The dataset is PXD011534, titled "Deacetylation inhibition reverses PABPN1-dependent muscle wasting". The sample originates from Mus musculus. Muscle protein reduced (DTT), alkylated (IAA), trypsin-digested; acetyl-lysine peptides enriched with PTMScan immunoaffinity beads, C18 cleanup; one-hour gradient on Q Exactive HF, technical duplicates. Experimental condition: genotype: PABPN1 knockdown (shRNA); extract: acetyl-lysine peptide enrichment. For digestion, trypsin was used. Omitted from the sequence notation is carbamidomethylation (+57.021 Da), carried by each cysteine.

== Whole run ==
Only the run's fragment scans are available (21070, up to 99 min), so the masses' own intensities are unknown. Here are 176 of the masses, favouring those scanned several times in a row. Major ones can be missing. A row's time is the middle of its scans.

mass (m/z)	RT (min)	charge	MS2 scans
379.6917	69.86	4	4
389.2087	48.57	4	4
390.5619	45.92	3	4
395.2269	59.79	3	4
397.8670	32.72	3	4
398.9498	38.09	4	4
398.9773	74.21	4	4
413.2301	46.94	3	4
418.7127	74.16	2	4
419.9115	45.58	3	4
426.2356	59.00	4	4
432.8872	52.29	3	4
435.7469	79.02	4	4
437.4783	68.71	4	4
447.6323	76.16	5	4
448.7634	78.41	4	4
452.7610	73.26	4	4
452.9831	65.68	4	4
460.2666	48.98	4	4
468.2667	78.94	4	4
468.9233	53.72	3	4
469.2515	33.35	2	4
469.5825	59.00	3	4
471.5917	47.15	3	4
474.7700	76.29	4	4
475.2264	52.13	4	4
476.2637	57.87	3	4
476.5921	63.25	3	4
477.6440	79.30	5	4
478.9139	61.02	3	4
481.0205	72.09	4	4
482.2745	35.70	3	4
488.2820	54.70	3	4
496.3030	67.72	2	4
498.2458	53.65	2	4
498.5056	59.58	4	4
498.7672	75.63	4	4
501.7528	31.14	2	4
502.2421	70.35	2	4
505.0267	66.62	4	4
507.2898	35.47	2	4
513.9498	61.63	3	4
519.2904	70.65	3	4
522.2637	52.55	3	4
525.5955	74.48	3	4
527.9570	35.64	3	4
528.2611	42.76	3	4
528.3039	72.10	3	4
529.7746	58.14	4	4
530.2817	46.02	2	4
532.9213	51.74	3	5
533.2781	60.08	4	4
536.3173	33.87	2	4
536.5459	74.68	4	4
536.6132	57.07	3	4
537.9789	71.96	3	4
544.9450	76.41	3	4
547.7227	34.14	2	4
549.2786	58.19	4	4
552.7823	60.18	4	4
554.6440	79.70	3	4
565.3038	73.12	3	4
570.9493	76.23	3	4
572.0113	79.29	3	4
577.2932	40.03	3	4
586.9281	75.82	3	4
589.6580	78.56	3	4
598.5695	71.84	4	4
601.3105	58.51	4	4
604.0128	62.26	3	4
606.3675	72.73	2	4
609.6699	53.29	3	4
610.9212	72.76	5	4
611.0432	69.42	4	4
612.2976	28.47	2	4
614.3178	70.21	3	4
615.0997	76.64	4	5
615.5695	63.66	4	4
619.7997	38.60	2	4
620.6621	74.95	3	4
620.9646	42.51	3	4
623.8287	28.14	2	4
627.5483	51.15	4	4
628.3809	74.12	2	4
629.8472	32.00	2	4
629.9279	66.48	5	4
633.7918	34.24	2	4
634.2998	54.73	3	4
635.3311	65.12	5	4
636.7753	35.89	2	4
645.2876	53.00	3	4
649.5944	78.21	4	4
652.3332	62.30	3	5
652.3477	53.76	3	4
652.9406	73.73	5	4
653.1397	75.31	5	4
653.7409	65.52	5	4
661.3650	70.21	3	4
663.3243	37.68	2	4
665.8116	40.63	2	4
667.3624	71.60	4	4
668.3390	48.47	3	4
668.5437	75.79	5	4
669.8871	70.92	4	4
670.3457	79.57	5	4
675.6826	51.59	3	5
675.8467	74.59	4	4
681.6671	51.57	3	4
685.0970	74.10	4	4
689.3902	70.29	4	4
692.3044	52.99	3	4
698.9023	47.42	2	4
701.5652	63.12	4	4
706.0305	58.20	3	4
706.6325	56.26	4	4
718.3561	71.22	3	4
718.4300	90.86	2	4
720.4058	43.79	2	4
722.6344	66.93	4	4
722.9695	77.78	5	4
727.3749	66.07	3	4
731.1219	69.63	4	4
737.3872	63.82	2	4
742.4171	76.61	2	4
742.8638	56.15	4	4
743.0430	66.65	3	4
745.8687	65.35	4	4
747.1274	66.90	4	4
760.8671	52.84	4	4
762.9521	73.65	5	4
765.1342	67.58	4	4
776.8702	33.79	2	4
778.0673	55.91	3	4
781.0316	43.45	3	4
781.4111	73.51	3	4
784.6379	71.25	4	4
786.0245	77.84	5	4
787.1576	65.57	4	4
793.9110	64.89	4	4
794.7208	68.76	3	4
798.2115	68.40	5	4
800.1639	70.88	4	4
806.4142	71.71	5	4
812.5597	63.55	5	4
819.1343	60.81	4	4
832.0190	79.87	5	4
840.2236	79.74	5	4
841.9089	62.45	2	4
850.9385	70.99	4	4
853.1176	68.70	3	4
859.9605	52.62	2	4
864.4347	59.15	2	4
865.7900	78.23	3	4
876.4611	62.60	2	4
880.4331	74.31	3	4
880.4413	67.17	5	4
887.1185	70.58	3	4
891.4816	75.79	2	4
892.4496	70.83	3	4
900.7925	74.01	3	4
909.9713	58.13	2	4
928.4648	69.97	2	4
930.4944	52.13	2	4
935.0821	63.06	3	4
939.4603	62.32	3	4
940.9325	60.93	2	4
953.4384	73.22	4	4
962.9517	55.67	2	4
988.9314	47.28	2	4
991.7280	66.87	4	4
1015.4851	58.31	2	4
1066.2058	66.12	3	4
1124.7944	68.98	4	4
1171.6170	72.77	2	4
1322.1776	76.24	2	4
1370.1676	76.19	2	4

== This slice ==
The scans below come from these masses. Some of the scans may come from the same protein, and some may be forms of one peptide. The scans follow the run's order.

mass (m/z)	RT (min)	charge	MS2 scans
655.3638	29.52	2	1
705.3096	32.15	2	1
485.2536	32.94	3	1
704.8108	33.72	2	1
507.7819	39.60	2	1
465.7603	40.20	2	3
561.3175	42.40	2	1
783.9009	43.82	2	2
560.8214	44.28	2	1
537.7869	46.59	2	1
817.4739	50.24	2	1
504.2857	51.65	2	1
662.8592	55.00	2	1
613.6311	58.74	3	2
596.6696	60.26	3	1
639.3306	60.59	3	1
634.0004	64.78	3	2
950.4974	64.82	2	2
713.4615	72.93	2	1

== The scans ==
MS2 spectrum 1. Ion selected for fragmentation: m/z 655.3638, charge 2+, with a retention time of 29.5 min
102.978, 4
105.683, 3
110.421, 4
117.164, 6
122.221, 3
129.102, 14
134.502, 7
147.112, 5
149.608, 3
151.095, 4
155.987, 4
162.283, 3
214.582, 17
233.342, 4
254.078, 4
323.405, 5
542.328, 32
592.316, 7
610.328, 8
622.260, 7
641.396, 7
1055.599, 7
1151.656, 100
Labelled peaks:
| m/z | ion |
|---|---|
| 129.102 | y1-H2O |
| 147.112 | y1 |
| 542.328 | y4 |
| 641.396 | y5 |
| 1151.656 | y11 |
Call: SAPGGGNKVPQK(ac)K (prob. 90%)
Source protein: Nucleophosmin (Npm1, Q61937)

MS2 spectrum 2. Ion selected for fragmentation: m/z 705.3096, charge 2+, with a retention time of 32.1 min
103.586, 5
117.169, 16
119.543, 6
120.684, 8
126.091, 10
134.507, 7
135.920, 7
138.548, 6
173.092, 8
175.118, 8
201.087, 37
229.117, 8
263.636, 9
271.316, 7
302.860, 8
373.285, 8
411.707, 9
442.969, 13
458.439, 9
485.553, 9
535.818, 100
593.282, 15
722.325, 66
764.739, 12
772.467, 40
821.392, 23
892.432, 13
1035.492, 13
Labelled peaks:
| m/z | ion |
|---|---|
| 173.092 | a2 |
| 175.118 | y1 |
| 201.087 | b2 |
| 593.282 | y4 |
| 722.325 | y5 |
| 821.392 | y6 |
| 892.432 | y7 |
Call: AEMDAAVESCK(carb)R (prob. 90%)
Source protein: Methylmalonate-semialdehyde/malonate-semialdehyde dehydrogenase [acylating], mitochondrial (Aldh6a1, Q9EQ20)

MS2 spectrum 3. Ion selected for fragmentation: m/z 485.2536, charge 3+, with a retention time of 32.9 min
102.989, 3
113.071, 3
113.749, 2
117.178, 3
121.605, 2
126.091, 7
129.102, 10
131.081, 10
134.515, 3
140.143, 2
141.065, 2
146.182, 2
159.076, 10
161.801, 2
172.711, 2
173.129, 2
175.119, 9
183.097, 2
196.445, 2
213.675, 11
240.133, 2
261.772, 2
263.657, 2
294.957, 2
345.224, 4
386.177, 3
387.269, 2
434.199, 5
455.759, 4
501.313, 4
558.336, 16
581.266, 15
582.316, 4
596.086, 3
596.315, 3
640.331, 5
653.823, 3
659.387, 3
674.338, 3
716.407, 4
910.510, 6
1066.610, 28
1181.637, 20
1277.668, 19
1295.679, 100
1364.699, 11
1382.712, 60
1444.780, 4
Labelled peaks:
| m/z | ion |
|---|---|
| 126.091 | immonium K(ac)-NH3 |
| 131.081 | a2 |
| 141.065 | b2-H2O |
| 159.076 | b2 |
| 175.119 | y1 |
| 345.224 | y2 |
| 386.177 | int NDR |
| 455.759 | y9++ |
| 501.313 | y4 |
| 558.336 | y5 |
| 582.316 | y11-H2O++ |
| 659.387 | y6 |
| 716.407 | y7 |
| 910.510 | y9 |
| 1066.610 | y10 |
| 1181.637 | y11 |
| 1277.668 | y12-H2O |
| 1295.679 | y12 |
| 1364.699 | y13-H2O |
| 1382.712 | y13 |
Call: ASNDRPPGTGGVK(ac)R (prob. 99%)
Source protein: Adenylosuccinate synthetase isozyme 1 (Adss1, P28650)

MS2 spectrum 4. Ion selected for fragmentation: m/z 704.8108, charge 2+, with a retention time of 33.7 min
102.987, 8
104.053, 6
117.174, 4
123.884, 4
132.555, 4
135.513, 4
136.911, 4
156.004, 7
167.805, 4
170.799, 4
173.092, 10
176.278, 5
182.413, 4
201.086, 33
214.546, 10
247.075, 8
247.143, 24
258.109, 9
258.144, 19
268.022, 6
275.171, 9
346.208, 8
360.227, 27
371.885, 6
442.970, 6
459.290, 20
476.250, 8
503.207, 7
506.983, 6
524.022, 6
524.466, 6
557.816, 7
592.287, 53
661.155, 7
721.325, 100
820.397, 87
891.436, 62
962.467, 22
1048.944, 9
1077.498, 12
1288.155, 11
Against scan 2, the neutral mass is about 1.00 Da lighter. Shared peaks include scan 2's b2. Moved by the same mass: that scan's y4 to 592.287, y5 to 721.325, y6 to 820.397, y7 to 891.436.
Labelled peaks:
| m/z | ion |
|---|---|
| 104.053 | immonium M |
| 173.092 | a2 |
| 201.086 | b2 |
| 247.075 | int MD |
| 258.109 | int DAA |
| 592.287 | y4 |
| 721.325 | y5 |
| 820.397 | y6 |
| 891.436 | y7 |
| 962.467 | y8 |
| 1077.498 | y9 |
Call: AEMDAAVESCK(ac)R (prob. 99%)
Source protein: Methylmalonate-semialdehyde/malonate-semialdehyde dehydrogenase [acylating], mitochondrial (Aldh6a1, Q9EQ20)

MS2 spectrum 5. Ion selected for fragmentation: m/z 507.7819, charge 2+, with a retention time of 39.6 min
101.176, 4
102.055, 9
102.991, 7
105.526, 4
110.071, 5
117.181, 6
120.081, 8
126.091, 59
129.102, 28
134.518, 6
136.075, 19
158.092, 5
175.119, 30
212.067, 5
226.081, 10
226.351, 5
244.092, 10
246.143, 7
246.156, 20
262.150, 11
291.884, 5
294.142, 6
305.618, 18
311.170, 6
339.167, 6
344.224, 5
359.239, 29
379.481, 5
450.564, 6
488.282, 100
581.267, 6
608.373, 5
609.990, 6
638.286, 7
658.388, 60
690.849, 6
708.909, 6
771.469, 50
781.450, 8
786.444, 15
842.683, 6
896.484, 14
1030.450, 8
Labelled peaks:
| m/z | ion |
|---|---|
| 102.055 | a1 |
| 126.091 | immonium K(ac)-NH3 |
| 158.092 | y1-NH3 |
| 175.119 | y1 |
| 226.081 | b2-H2O |
| 244.092 | b2 |
| 246.156 | y2 |
| 339.167 | b3-H2O |
| 359.239 | y3 |
| 488.282 | y4 |
| 658.388 | y5 |
| 771.469 | y6 |
Call: ENLK(ac)EIAR (prob. 99%)
Source protein: Methylmalonate-semialdehyde/malonate-semialdehyde dehydrogenase [acylating], mitochondrial (Aldh6a1, Q9EQ20)

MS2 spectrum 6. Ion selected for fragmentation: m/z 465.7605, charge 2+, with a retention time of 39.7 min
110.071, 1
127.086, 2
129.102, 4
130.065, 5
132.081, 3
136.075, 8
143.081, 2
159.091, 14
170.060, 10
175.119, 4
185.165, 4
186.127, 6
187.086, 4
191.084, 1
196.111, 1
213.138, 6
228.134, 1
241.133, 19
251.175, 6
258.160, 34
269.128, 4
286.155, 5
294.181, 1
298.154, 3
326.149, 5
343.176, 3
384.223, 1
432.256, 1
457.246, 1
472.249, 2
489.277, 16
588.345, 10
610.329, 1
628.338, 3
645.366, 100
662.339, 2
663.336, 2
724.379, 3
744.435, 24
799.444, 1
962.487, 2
Labelled peaks:
| m/z | ion |
|---|---|
| 159.091 | immonium W |
| 175.119 | y1 |
| 228.134 | int GK(ac) |
| 258.160 | a2 |
| 286.155 | b2 |
| 343.176 | b3 |
| 384.223 | int GVGK(ac) |
| 432.256 | y3 |
| 457.246 | precursor-NH3++ |
| 472.249 | y4-NH3 |
| 489.277 | y4 |
| 588.345 | y5 |
| 628.338 | y6-NH3 |
| 645.366 | y6 |
| 744.435 | y7 |
Call: WVGVGK(ac)SR (prob. 99%)
Source protein: Adenylosuccinate synthetase isozyme 1 (Adss1, P28650)

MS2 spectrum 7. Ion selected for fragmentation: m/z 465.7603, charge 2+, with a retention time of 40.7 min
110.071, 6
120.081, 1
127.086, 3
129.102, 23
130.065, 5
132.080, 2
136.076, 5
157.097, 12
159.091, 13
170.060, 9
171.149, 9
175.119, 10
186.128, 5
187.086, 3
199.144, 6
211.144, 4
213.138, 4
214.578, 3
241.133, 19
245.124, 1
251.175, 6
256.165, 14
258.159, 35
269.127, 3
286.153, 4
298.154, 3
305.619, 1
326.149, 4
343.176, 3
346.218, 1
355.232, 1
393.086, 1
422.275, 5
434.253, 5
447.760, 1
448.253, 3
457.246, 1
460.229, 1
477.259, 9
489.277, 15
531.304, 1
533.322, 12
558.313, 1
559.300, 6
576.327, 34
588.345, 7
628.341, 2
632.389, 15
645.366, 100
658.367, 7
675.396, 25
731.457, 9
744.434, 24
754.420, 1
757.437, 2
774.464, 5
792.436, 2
Same precursor as scan 6. The peaks in common include scan 6's b2, b3, y1, y4, y5, y6 and y7.
Labelled peaks:
| m/z | ion |
|---|---|
| 129.102 | int VG-CO |
| 157.097 | int VG |
| 159.091 | immonium W |
| 175.119 | y1 |
| 245.124 | y2-NH3 |
| 256.165 | int VGV |
| 258.159 | a2 |
| 286.153 | b2 |
| 343.176 | b3 |
| 457.246 | precursor-NH3++ |
| 489.277 | y4 |
| 588.345 | y5 |
| 628.341 | y6-NH3 |
| 645.366 | y6 |
| 744.434 | y7 |
Call: WVGVGK(ac)SR (prob. 99%)
Source protein: Adenylosuccinate synthetase isozyme 1 (Adss1, P28650)

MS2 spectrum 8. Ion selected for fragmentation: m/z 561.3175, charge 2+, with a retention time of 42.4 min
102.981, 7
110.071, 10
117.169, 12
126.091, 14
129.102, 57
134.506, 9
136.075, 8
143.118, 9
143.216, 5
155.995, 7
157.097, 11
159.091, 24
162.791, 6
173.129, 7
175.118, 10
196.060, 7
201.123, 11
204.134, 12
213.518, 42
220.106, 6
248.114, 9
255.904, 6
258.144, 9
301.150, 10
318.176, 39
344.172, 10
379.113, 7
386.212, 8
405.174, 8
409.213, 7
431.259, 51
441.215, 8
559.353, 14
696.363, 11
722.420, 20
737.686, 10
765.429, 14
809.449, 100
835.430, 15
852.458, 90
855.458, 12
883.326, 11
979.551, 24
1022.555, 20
Labelled peaks:
| m/z | ion |
|---|---|
| 129.102 | a2 |
| 136.075 | immonium Y |
| 157.097 | b2 |
| 173.129 | int IS-CO |
| 201.123 | int IS |
| 204.134 | y2 |
| 258.144 | int GIS |
| 301.150 | y3-NH3 |
| 318.176 | y3 |
| 431.259 | y4 |
| 765.429 | y6 |
| 835.430 | y7-NH3 |
| 852.458 | y7 |
| 1022.555 | y9 |
Call: VGISYK(carb)LNGK (prob. 65%); (carb)-VGISYKLNGK (prob. 5%)
Source protein: Adenylosuccinate synthetase isozyme 1 (Adss1, P28650), if the peptide is right

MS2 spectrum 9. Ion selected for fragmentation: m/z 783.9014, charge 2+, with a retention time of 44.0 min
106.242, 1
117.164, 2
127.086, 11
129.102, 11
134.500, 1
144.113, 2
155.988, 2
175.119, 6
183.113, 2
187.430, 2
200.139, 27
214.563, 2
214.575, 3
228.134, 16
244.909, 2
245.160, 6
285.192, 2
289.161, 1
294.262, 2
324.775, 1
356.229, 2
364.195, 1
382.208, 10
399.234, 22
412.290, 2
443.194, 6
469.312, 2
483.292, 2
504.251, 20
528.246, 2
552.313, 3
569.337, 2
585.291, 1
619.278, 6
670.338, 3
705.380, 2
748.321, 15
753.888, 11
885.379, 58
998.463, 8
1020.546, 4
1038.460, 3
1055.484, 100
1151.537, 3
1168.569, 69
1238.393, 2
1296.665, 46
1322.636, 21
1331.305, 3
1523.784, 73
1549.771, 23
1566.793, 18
Labelled peaks:
| m/z | ion |
|---|---|
| 175.119 | y1 |
| 200.139 | a2 |
| 228.134 | b2 |
| 285.192 | int IK(carb) |
| 289.161 | y2 |
| 382.208 | b3-NH3 |
| 399.234 | b3 |
| 443.194 | y7++ |
| 504.251 | y4 |
| 528.246 | y9++ |
| 552.313 | b5-NH3 |
| 569.337 | b5 |
| 619.278 | y5 |
| 670.338 | y11++ |
| 748.321 | y6 |
| 885.379 | y7 |
| 998.463 | y8 |
| 1038.460 | y9-NH3 |
| 1055.484 | y9 |
| 1151.537 | y10-NH3 |
| 1168.569 | y10 |
| 1322.636 | y11-NH3 |
| 1566.793 | precursor |
Call: NIK(carb)LGIHEDSQNR (prob. 90%)
Source protein: Heat shock protein HSP 90-alpha (Hsp90aa1, P07901)

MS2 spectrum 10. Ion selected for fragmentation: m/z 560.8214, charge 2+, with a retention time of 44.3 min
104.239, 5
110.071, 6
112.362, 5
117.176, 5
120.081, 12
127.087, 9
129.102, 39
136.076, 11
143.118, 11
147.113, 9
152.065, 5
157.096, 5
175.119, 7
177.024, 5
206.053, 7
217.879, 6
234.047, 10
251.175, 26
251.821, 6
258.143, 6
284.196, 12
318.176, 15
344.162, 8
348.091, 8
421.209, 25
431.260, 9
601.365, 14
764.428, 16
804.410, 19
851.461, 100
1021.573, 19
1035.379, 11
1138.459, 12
Labelled peaks:
| m/z | ion |
|---|---|
| 129.102 | a2 |
| 136.076 | immonium Y |
| 143.118 | immonium K(ac) |
| 147.113 | y1 |
| 157.096 | b2 |
| 258.143 | int GIS |
| 284.196 | int K(ac)L |
| 318.176 | y3 |
| 421.209 | int SYK(ac) |
| 431.260 | y4 |
| 601.365 | y5 |
| 764.428 | y6 |
| 851.461 | y7 |
| 1021.573 | y9 |
Call: VGISYK(ac)LNGK (prob. 99%)
Source protein: Adenylosuccinate synthetase isozyme 1 (Adss1, P28650)

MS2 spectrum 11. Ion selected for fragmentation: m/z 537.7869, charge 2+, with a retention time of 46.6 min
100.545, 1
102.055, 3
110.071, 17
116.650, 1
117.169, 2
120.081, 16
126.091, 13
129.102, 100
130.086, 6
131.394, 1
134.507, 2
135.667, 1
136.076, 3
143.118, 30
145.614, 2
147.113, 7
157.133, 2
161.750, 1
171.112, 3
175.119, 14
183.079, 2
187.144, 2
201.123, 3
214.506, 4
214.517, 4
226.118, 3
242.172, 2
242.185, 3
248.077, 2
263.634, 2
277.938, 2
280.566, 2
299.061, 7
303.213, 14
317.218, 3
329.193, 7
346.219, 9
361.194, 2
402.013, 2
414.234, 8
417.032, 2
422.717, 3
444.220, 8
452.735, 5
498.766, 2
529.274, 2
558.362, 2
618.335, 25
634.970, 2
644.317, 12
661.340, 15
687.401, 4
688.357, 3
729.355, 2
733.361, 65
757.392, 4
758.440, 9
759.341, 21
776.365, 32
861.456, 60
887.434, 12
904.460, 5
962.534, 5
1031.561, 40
Labelled peaks:
| m/z | ion |
|---|---|
| 102.055 | immonium E |
| 143.118 | a2 |
| 171.112 | b2 |
| 175.119 | y1 |
| 329.193 | y2-NH3 |
| 346.219 | y2 |
| 414.234 | b4 |
| 444.220 | y6-NH3++ |
| 452.735 | y6++ |
| 529.274 | precursor-NH3++ |
| 644.317 | y4-NH3 |
| 661.340 | y4 |
| 729.355 | b6 |
| 759.341 | y5-NH3 |
| 776.365 | y5 |
| 887.434 | y6-NH3 |
| 904.460 | y6 |
Call: GLKDWEK(carb)R (prob. 90%)
Source protein: Adenylosuccinate synthetase isozyme 1 (Adss1, P28650)

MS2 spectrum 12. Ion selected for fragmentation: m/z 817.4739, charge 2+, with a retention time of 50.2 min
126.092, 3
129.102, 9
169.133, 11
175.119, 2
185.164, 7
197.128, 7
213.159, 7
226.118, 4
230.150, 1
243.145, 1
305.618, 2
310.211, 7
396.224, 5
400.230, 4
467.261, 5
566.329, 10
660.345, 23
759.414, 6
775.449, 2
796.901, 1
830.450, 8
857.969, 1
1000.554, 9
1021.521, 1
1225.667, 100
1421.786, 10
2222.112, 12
Labelled peaks:
| m/z | ion |
|---|---|
| 126.092 | immonium K(ac)-NH3 |
| 169.133 | int PV-CO |
| 175.119 | y1 |
| 185.164 | a2 |
| 197.128 | int PV |
| 213.159 | b2 |
| 226.118 | int PQ |
| 310.211 | b3 |
| 396.224 | int PQK(ac) |
| 400.230 | y3 |
| 467.261 | int PQK(ac)A |
| 566.329 | int PQK(ac)AV |
| 660.345 | y5 |
| 759.414 | y6 |
| 830.450 | y7 |
| 1000.554 | y8 |
| 1225.667 | y10 |
| 1421.786 | y12 |
Call: VLPVPQK(ac)AVPYPQR (prob. 99%)
Source protein: Beta-casein (CSN2, P02666, Bos taurus), a common contaminant

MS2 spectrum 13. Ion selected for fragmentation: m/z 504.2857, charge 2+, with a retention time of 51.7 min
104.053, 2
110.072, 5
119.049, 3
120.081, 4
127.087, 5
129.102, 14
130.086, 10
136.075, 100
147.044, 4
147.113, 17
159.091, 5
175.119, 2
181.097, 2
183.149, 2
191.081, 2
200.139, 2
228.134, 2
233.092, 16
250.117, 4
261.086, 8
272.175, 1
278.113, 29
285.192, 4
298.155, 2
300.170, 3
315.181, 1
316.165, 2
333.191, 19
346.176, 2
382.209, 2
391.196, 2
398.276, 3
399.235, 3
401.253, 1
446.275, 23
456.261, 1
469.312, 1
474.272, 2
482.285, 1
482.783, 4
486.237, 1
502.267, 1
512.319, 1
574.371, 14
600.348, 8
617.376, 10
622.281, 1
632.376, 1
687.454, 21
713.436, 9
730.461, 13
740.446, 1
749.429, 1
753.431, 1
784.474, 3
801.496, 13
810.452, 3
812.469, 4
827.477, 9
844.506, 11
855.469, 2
Labelled peaks:
| m/z | ion |
|---|---|
| 129.102 | y1-H2O |
| 130.086 | y1-NH3 |
| 136.075 | immonium Y |
| 147.113 | y1 |
| 159.091 | immonium W |
| 200.139 | int NI-CO |
| 228.134 | int NI |
| 250.117 | a2 |
| 261.086 | b2-NH3 |
| 272.175 | int LW-CO |
| 278.113 | b2 |
| 285.192 | int IK(carb) |
| 300.170 | int LW |
| 315.181 | y2-H2O |
| 316.165 | y2-NH3 |
| 333.191 | y2 |
| 391.196 | b3 |
| 398.276 | int IK(carb)L |
| 399.235 | int NIK(carb) |
| 446.275 | y3 |
| 512.319 | int NIK(carb)L |
| 600.348 | y4-NH3 |
| 617.376 | y4 |
| 713.436 | y5-NH3 |
| 730.461 | y5 |
| 827.477 | y6-NH3 |
| 844.506 | y6 |
Call: YNIK(carb)LWK (prob. 90%)
Source protein: Serine/threonine-protein phosphatase PP1-alpha catalytic subunit (Ppp1ca, P62137) (or a close relative)

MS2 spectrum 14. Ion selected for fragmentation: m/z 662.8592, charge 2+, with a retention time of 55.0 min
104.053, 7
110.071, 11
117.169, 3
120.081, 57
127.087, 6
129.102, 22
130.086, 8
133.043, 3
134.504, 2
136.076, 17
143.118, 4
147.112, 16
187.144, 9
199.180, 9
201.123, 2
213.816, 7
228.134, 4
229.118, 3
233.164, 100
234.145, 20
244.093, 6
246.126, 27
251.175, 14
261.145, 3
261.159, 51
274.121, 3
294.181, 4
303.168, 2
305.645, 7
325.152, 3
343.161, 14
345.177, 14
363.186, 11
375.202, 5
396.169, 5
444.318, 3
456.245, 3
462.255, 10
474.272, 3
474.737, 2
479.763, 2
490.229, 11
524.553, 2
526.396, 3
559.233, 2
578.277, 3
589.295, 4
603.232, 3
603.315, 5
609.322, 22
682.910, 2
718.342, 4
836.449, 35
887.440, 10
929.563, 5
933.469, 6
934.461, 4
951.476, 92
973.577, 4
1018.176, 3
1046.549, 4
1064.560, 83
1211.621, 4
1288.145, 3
Labelled peaks:
| m/z | ion |
|---|---|
| 120.081 | immonium F |
| 129.102 | y1-H2O |
| 130.086 | y1-NH3 |
| 143.118 | immonium K(ac) |
| 147.112 | y1 |
| 201.123 | int ID-CO |
| 228.134 | int GK(ac) |
| 229.118 | int ID |
| 233.164 | a2 |
| 234.145 | y2 |
| 261.159 | b2 |
| 343.161 | int DGK(ac) |
| 345.177 | y3-H2O |
| 363.186 | y3 |
| 375.202 | int GK(ac)F |
| 456.245 | int IDGK(ac) |
| 462.255 | y4 |
| 474.272 | int GK(ac)FV |
| 490.229 | int DGK(ac)F |
| 609.322 | y5 |
| 836.449 | y7 |
| 933.469 | y8-H2O |
| 951.476 | y8 |
| 1046.549 | y9-H2O |
| 1064.560 | y9 |
| 1211.621 | y10 |
Call: LFIDGK(ac)FVESK (prob. 99%)
Source protein: Methylmalonate-semialdehyde/malonate-semialdehyde dehydrogenase [acylating], mitochondrial (Aldh6a1, Q9EQ20)

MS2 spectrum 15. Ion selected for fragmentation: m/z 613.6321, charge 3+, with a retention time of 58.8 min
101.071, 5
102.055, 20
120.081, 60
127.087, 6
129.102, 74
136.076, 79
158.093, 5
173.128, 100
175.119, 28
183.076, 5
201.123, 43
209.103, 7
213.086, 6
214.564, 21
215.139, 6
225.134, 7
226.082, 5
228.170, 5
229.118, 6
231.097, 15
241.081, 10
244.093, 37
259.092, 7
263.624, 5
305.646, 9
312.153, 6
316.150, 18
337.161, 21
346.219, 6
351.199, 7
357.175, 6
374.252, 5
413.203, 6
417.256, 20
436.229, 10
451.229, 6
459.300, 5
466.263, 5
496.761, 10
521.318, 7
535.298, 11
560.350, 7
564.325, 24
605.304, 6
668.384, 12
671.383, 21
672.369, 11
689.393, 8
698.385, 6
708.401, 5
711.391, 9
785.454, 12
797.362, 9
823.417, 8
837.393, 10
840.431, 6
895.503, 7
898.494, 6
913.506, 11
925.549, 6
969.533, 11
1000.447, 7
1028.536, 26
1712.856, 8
Labelled peaks:
| m/z | ion |
|---|---|
| 101.071 | immonium Q |
| 102.055 | immonium E |
| 120.081 | immonium F |
| 136.076 | immonium Y |
| 158.093 | y1-NH3 |
| 175.119 | y1 |
| 209.103 | b2 |
| 337.161 | b3 |
| 346.219 | y2 |
| 417.256 | y3 |
| 436.229 | b4 |
| 535.298 | b5 |
| 564.325 | y4 |
| 711.391 | y5 |
| 840.431 | y6 |
Call: AHQVVEDGYEFFAK(carb)R (prob. 90%)
Source protein: Serine/threonine-protein phosphatase PP1-alpha catalytic subunit (Ppp1ca, P62137) (or a close relative)

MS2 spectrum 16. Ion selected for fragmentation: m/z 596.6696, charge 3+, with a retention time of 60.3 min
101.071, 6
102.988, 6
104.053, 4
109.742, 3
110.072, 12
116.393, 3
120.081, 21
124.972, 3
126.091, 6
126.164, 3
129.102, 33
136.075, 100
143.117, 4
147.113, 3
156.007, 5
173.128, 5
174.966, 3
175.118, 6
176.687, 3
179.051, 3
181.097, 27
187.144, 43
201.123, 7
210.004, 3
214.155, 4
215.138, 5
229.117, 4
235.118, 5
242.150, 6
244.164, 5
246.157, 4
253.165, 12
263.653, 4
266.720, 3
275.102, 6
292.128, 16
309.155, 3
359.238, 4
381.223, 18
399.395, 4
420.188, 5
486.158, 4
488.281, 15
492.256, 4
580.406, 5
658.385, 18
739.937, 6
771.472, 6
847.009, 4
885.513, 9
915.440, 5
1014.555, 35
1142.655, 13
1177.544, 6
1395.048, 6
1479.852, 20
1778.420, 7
Relative to scan 5, the neutral mass is about 773.44 Da heavier. Recurring here: scan 5's y1, y2, y3, y4, y5 and y6.
Labelled peaks:
| m/z | ion |
|---|---|
| 101.071 | immonium Q |
| 126.091 | immonium K(ac)-NH3 |
| 136.075 | immonium Y |
| 143.117 | immonium K(ac) |
| 175.118 | y1 |
| 214.155 | int QL-CO |
| 242.150 | int QL |
| 246.157 | y2 |
| 275.102 | b2-NH3 |
| 292.128 | b2 |
| 359.238 | y3 |
| 420.188 | b3 |
| 488.281 | y4 |
| 658.385 | y5 |
| 739.937 | y12-H2O++ |
| 771.472 | y6 |
| 885.513 | y7 |
| 1014.555 | y8 |
| 1142.655 | y9 |
| 1479.852 | y12-NH3 |
Call: YQQLIKENLK(ac)EIAR (prob. 99%)
Source protein: Methylmalonate-semialdehyde/malonate-semialdehyde dehydrogenase [acylating], mitochondrial (Aldh6a1, Q9EQ20)

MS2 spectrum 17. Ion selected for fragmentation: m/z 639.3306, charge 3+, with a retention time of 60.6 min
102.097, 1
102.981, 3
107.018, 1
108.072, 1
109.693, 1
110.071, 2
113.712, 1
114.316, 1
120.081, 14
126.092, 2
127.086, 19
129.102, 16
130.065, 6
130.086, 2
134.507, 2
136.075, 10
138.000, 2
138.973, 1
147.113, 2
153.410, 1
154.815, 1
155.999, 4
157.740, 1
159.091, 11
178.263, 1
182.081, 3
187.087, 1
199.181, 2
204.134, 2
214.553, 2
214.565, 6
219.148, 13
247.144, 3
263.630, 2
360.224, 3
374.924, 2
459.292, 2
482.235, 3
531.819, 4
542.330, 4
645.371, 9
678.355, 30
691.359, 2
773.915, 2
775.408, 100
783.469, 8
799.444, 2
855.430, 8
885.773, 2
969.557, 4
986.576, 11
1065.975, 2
Labelled peaks:
| m/z | ion |
|---|---|
| 110.071 | immonium H |
| 120.081 | immonium F |
| 126.092 | immonium K(ac)-NH3 |
| 129.102 | y1-H2O |
| 130.086 | y1-NH3 |
| 147.113 | y1 |
| 159.091 | immonium W |
| 204.134 | y2 |
| 219.148 | a2 |
| 247.144 | b2 |
| 360.224 | y4 |
| 459.292 | y5 |
| 645.371 | y6 |
Call: FVENHM(ox)GVAVK(ac)WVGVGK as its M+1 isotope (prob. 60%); FVEN(deam)HM(ox)GVAVK(ac)WVGVGK (prob. 20%)
Source protein: Adenylosuccinate synthetase isozyme 1 (Adss1, P28650), if the peptide is right

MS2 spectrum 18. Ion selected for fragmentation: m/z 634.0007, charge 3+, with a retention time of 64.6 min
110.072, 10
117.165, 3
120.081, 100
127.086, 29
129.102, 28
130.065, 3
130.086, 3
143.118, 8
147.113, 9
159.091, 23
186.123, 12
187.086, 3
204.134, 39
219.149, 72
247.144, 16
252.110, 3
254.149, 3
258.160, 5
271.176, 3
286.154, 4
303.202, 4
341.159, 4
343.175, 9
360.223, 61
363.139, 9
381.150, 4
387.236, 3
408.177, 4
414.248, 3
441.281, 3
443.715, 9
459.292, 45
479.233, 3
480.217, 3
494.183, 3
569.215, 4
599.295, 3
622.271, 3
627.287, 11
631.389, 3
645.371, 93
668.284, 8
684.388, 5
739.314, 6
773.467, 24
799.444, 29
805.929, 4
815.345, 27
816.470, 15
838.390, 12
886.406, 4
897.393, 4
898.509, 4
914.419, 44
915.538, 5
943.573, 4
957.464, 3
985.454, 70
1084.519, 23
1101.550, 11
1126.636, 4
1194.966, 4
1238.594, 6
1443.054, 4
Labelled peaks:
| m/z | ion |
|---|---|
| 110.072 | immonium H |
| 120.081 | immonium F |
| 129.102 | y1-H2O |
| 130.086 | y1-NH3 |
| 143.118 | immonium K(ac) |
| 147.113 | y1 |
| 159.091 | immonium W |
| 186.123 | y2-H2O |
| 204.134 | y2 |
| 219.149 | a2 |
| 247.144 | b2 |
| 252.110 | int NH |
| 258.160 | int WV-CO |
| 286.154 | int WV |
| 303.202 | y3 |
| 343.175 | int WVG |
| 360.223 | y4 |
| 363.139 | int ENH-H2O |
| 381.150 | int ENH |
| 408.177 | b7++ |
| 459.292 | y5 |
| 480.217 | int VENH |
| 599.295 | a5 |
| 627.287 | b5 |
| 645.371 | y6 |
| 815.345 | b7 |
| 897.393 | b8-NH3 |
| 914.419 | b8 |
| 957.464 | a9 |
| 985.454 | b9 |
| 1084.519 | b10 |
Call: FVENHMGVAVK(ac)WVGVGK as its M+1 isotope (prob. 99%)
Source protein: Adenylosuccinate synthetase isozyme 1 (Adss1, P28650)

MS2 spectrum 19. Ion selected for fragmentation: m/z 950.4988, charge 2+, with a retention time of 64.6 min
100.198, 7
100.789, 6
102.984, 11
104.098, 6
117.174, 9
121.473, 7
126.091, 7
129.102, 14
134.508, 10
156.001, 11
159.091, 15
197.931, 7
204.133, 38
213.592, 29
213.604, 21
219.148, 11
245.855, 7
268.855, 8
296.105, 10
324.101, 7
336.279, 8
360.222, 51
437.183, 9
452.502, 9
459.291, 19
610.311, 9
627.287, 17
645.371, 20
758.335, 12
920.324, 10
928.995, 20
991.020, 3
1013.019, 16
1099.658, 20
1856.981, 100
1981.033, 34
Labelled peaks:
| m/z | ion |
|---|---|
| 126.091 | immonium K(ac)-NH3 |
| 129.102 | y1-H2O |
| 159.091 | immonium W |
| 204.133 | y2 |
| 219.148 | a2 |
| 360.222 | y4 |
| 459.291 | y5 |
| 627.287 | b5 |
| 645.371 | y6 |
Call: FVENHMGVAVK(ac)WVGVGK as its M+1 isotope (prob. 90%)
Source protein: Adenylosuccinate synthetase isozyme 1 (Adss1, P28650)

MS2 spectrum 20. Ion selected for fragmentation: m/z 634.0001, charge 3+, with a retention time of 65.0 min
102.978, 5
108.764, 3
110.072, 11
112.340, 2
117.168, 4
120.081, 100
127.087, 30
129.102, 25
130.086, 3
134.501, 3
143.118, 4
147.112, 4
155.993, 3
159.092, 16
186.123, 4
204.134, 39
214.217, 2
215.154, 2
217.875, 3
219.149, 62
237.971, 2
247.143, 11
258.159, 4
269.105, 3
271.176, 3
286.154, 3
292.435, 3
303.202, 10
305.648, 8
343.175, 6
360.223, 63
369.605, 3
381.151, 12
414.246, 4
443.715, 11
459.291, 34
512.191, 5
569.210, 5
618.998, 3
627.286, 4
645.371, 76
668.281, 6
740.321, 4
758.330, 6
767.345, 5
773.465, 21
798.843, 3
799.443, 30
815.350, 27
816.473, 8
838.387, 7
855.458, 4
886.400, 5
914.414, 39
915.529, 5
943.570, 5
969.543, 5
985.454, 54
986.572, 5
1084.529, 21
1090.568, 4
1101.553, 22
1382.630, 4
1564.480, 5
Labelled peaks:
| m/z | ion |
|---|---|
| 110.072 | immonium H |
| 120.081 | immonium F |
| 129.102 | y1-H2O |
| 130.086 | y1-NH3 |
| 147.112 | y1 |
| 159.092 | immonium W |
| 186.123 | y2-H2O |
| 204.134 | y2 |
| 219.149 | a2 |
| 247.143 | b2 |
| 258.159 | int WV-CO |
| 269.105 | int HM |
| 271.176 | int VK(carb) |
| 286.154 | int WV |
| 303.202 | y3 |
| 343.175 | int WVG |
| 360.223 | y4 |
| 381.151 | int ENH |
| 459.291 | y5 |
| 512.191 | int ENHM |
| 627.286 | b5 |
| 645.371 | y6 |
| 740.321 | b6-H2O |
| 758.330 | b6 |
| 799.443 | y7-NH3 |
| 815.350 | b7 |
| 816.473 | y7 |
| 914.414 | b8 |
| 969.543 | y9-NH3 |
| 985.454 | b9 |
| 986.572 | y9 |
| 1084.529 | b10 |
Call: FVENHMGVAVK(carb)WVGVGK (prob. 90%)
Source protein: Adenylosuccinate synthetase isozyme 1 (Adss1, P28650)

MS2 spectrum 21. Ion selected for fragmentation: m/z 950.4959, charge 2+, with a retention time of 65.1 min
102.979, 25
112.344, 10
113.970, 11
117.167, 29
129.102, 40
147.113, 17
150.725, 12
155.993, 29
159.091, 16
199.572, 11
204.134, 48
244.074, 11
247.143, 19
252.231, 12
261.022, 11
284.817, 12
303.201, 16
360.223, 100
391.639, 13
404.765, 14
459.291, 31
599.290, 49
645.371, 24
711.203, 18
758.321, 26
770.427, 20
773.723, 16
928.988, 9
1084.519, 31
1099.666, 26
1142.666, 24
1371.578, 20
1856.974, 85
Labelled peaks:
| m/z | ion |
|---|---|
| 129.102 | y1-H2O |
| 147.113 | y1 |
| 159.091 | immonium W |
| 204.134 | y2 |
| 247.143 | b2 |
| 303.201 | y3 |
| 360.223 | y4 |
| 459.291 | y5 |
| 645.371 | y6 |
| 758.321 | b6 |
| 1084.519 | b10 |
Call: FVENHMGVAVK(ac)WVGVGK as its M+1 isotope (prob. 99%)
Source protein: Adenylosuccinate synthetase isozyme 1 (Adss1, P28650)

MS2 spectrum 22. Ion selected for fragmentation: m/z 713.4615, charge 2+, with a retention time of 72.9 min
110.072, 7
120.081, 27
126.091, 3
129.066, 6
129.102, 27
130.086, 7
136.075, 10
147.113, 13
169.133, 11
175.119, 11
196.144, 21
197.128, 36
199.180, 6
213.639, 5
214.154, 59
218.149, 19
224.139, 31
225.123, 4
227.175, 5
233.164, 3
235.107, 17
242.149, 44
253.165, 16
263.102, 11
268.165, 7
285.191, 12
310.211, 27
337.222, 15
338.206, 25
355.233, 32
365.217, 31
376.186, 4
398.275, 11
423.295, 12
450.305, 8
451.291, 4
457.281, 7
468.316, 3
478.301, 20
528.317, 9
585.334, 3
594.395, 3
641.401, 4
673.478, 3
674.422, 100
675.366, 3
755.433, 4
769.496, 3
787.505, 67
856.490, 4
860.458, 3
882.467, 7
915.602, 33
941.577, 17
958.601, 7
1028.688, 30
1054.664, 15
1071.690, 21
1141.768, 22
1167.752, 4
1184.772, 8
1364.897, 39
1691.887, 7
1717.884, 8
Labelled peaks:
| m/z | ion |
|---|---|
| 120.081 | immonium F |
| 129.102 | y1-H2O |
| 130.086 | y1-NH3 |
| 147.113 | y1 |
| 169.133 | int PV-CO |
| 197.128 | int PV |
| 199.180 | int LI-CO |
| 214.154 | a2 |
| 218.149 | y2 |
| 224.139 | b2-H2O |
| 225.123 | b2-NH3 |
| 227.175 | int LI |
| 242.149 | b2 |
| 285.191 | int LK(carb) |
| 310.211 | int LPV |
| 337.222 | b3-H2O |
| 338.206 | b3-NH3 |
| 355.233 | b3 |
| 365.217 | y3 |
| 398.275 | int ILK(carb) |
| 423.295 | int LPVI |
| 450.305 | b4-H2O |
| 451.291 | b4-NH3 |
| 457.281 | int PVIF |
| 468.316 | b4 |
| 478.301 | y4 |
| 528.317 | int PVIFA |
| 674.422 | y6 |
| 787.505 | y7 |
| 941.577 | y8-NH3 |
| 958.601 | y8 |
| 1054.664 | y9-NH3 |
| 1071.690 | y9 |
| 1167.752 | y10-NH3 |
| 1184.772 | y10 |
Call: QLILK(carb)LPVIFAK (prob. 90%)
Source protein: EH domain-containing protein 2 (Ehd2, Q8BH64)

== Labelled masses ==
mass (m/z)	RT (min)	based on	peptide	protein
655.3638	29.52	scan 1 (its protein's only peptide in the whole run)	SAPGGGNKVPQK(ac)K	Npm1 (rests on one peptide)
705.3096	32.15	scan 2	AEMDAAVESCK(carb)R	Aldh6a1
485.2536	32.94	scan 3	ASNDRPPGTGGVK(ac)R	Adss1
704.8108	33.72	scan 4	AEMDAAVESCK(ac)R	Aldh6a1
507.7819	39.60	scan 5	ENLK(ac)EIAR	Aldh6a1
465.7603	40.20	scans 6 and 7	WVGVGK(ac)SR	Adss1
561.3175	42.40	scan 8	VGISYK(carb)LNGK (uncertain)	Adss1, if the peptide is right
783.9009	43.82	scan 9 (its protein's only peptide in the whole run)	NIK(carb)LGIHEDSQNR	Hsp90aa1 (rests on one peptide)
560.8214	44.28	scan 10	VGISYK(ac)LNGK	Adss1
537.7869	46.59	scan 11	GLKDWEK(carb)R	Adss1
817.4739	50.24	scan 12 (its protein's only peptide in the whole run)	VLPVPQK(ac)AVPYPQR	CSN2 of Bos taurus, a contaminant (rests on one peptide)
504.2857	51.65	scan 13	YNIK(carb)LWK	Ppp1ca (or a close relative)
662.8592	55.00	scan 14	LFIDGK(ac)FVESK	Aldh6a1
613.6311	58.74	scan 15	AHQVVEDGYEFFAK(carb)R	Ppp1ca (or a close relative)
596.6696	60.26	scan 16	YQQLIKENLK(ac)EIAR	Aldh6a1
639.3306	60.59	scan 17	FVENHM(ox)GVAVK(ac)WVGVGK as its M+1 isotope (uncertain)	Adss1, if the peptide is right
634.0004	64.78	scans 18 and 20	FVENHMGVAVK(ac)WVGVGK as its M+1 isotope	Adss1
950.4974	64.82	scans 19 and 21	FVENHMGVAVK(ac)WVGVGK as its M+1 isotope	Adss1
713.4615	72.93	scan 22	QLILK(carb)LPVIFAK	Ehd2

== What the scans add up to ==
- Scans 2, 4, 5, 14 and 16: 4 peptides of Methylmalonate-semialdehyde/malonate-semialdehyde dehydrogenase [acylating], mitochondrial (Aldh6a1, Q9EQ20). These scans cover residues 42-52, 77-88 and 108-121 of its 535 residues.
- Scans 3, 6, 7, 10, 11, 18, 19, 20 and 21: 5 peptides of Adenylosuccinate synthetase isozyme 1 (Adss1, P28650). These scans cover residues 6-19, 120-127, 375-384 and 432-450 of its 457 residues. Scans 8 and 17 may belong here too.
- Scans 13 and 15: 2 peptides of Serine/threonine-protein phosphatase PP1-alpha catalytic subunit (Ppp1ca, P62137). These scans cover residues 144-150 and 247-261 of its 330 residues. Each could also come from a close relative.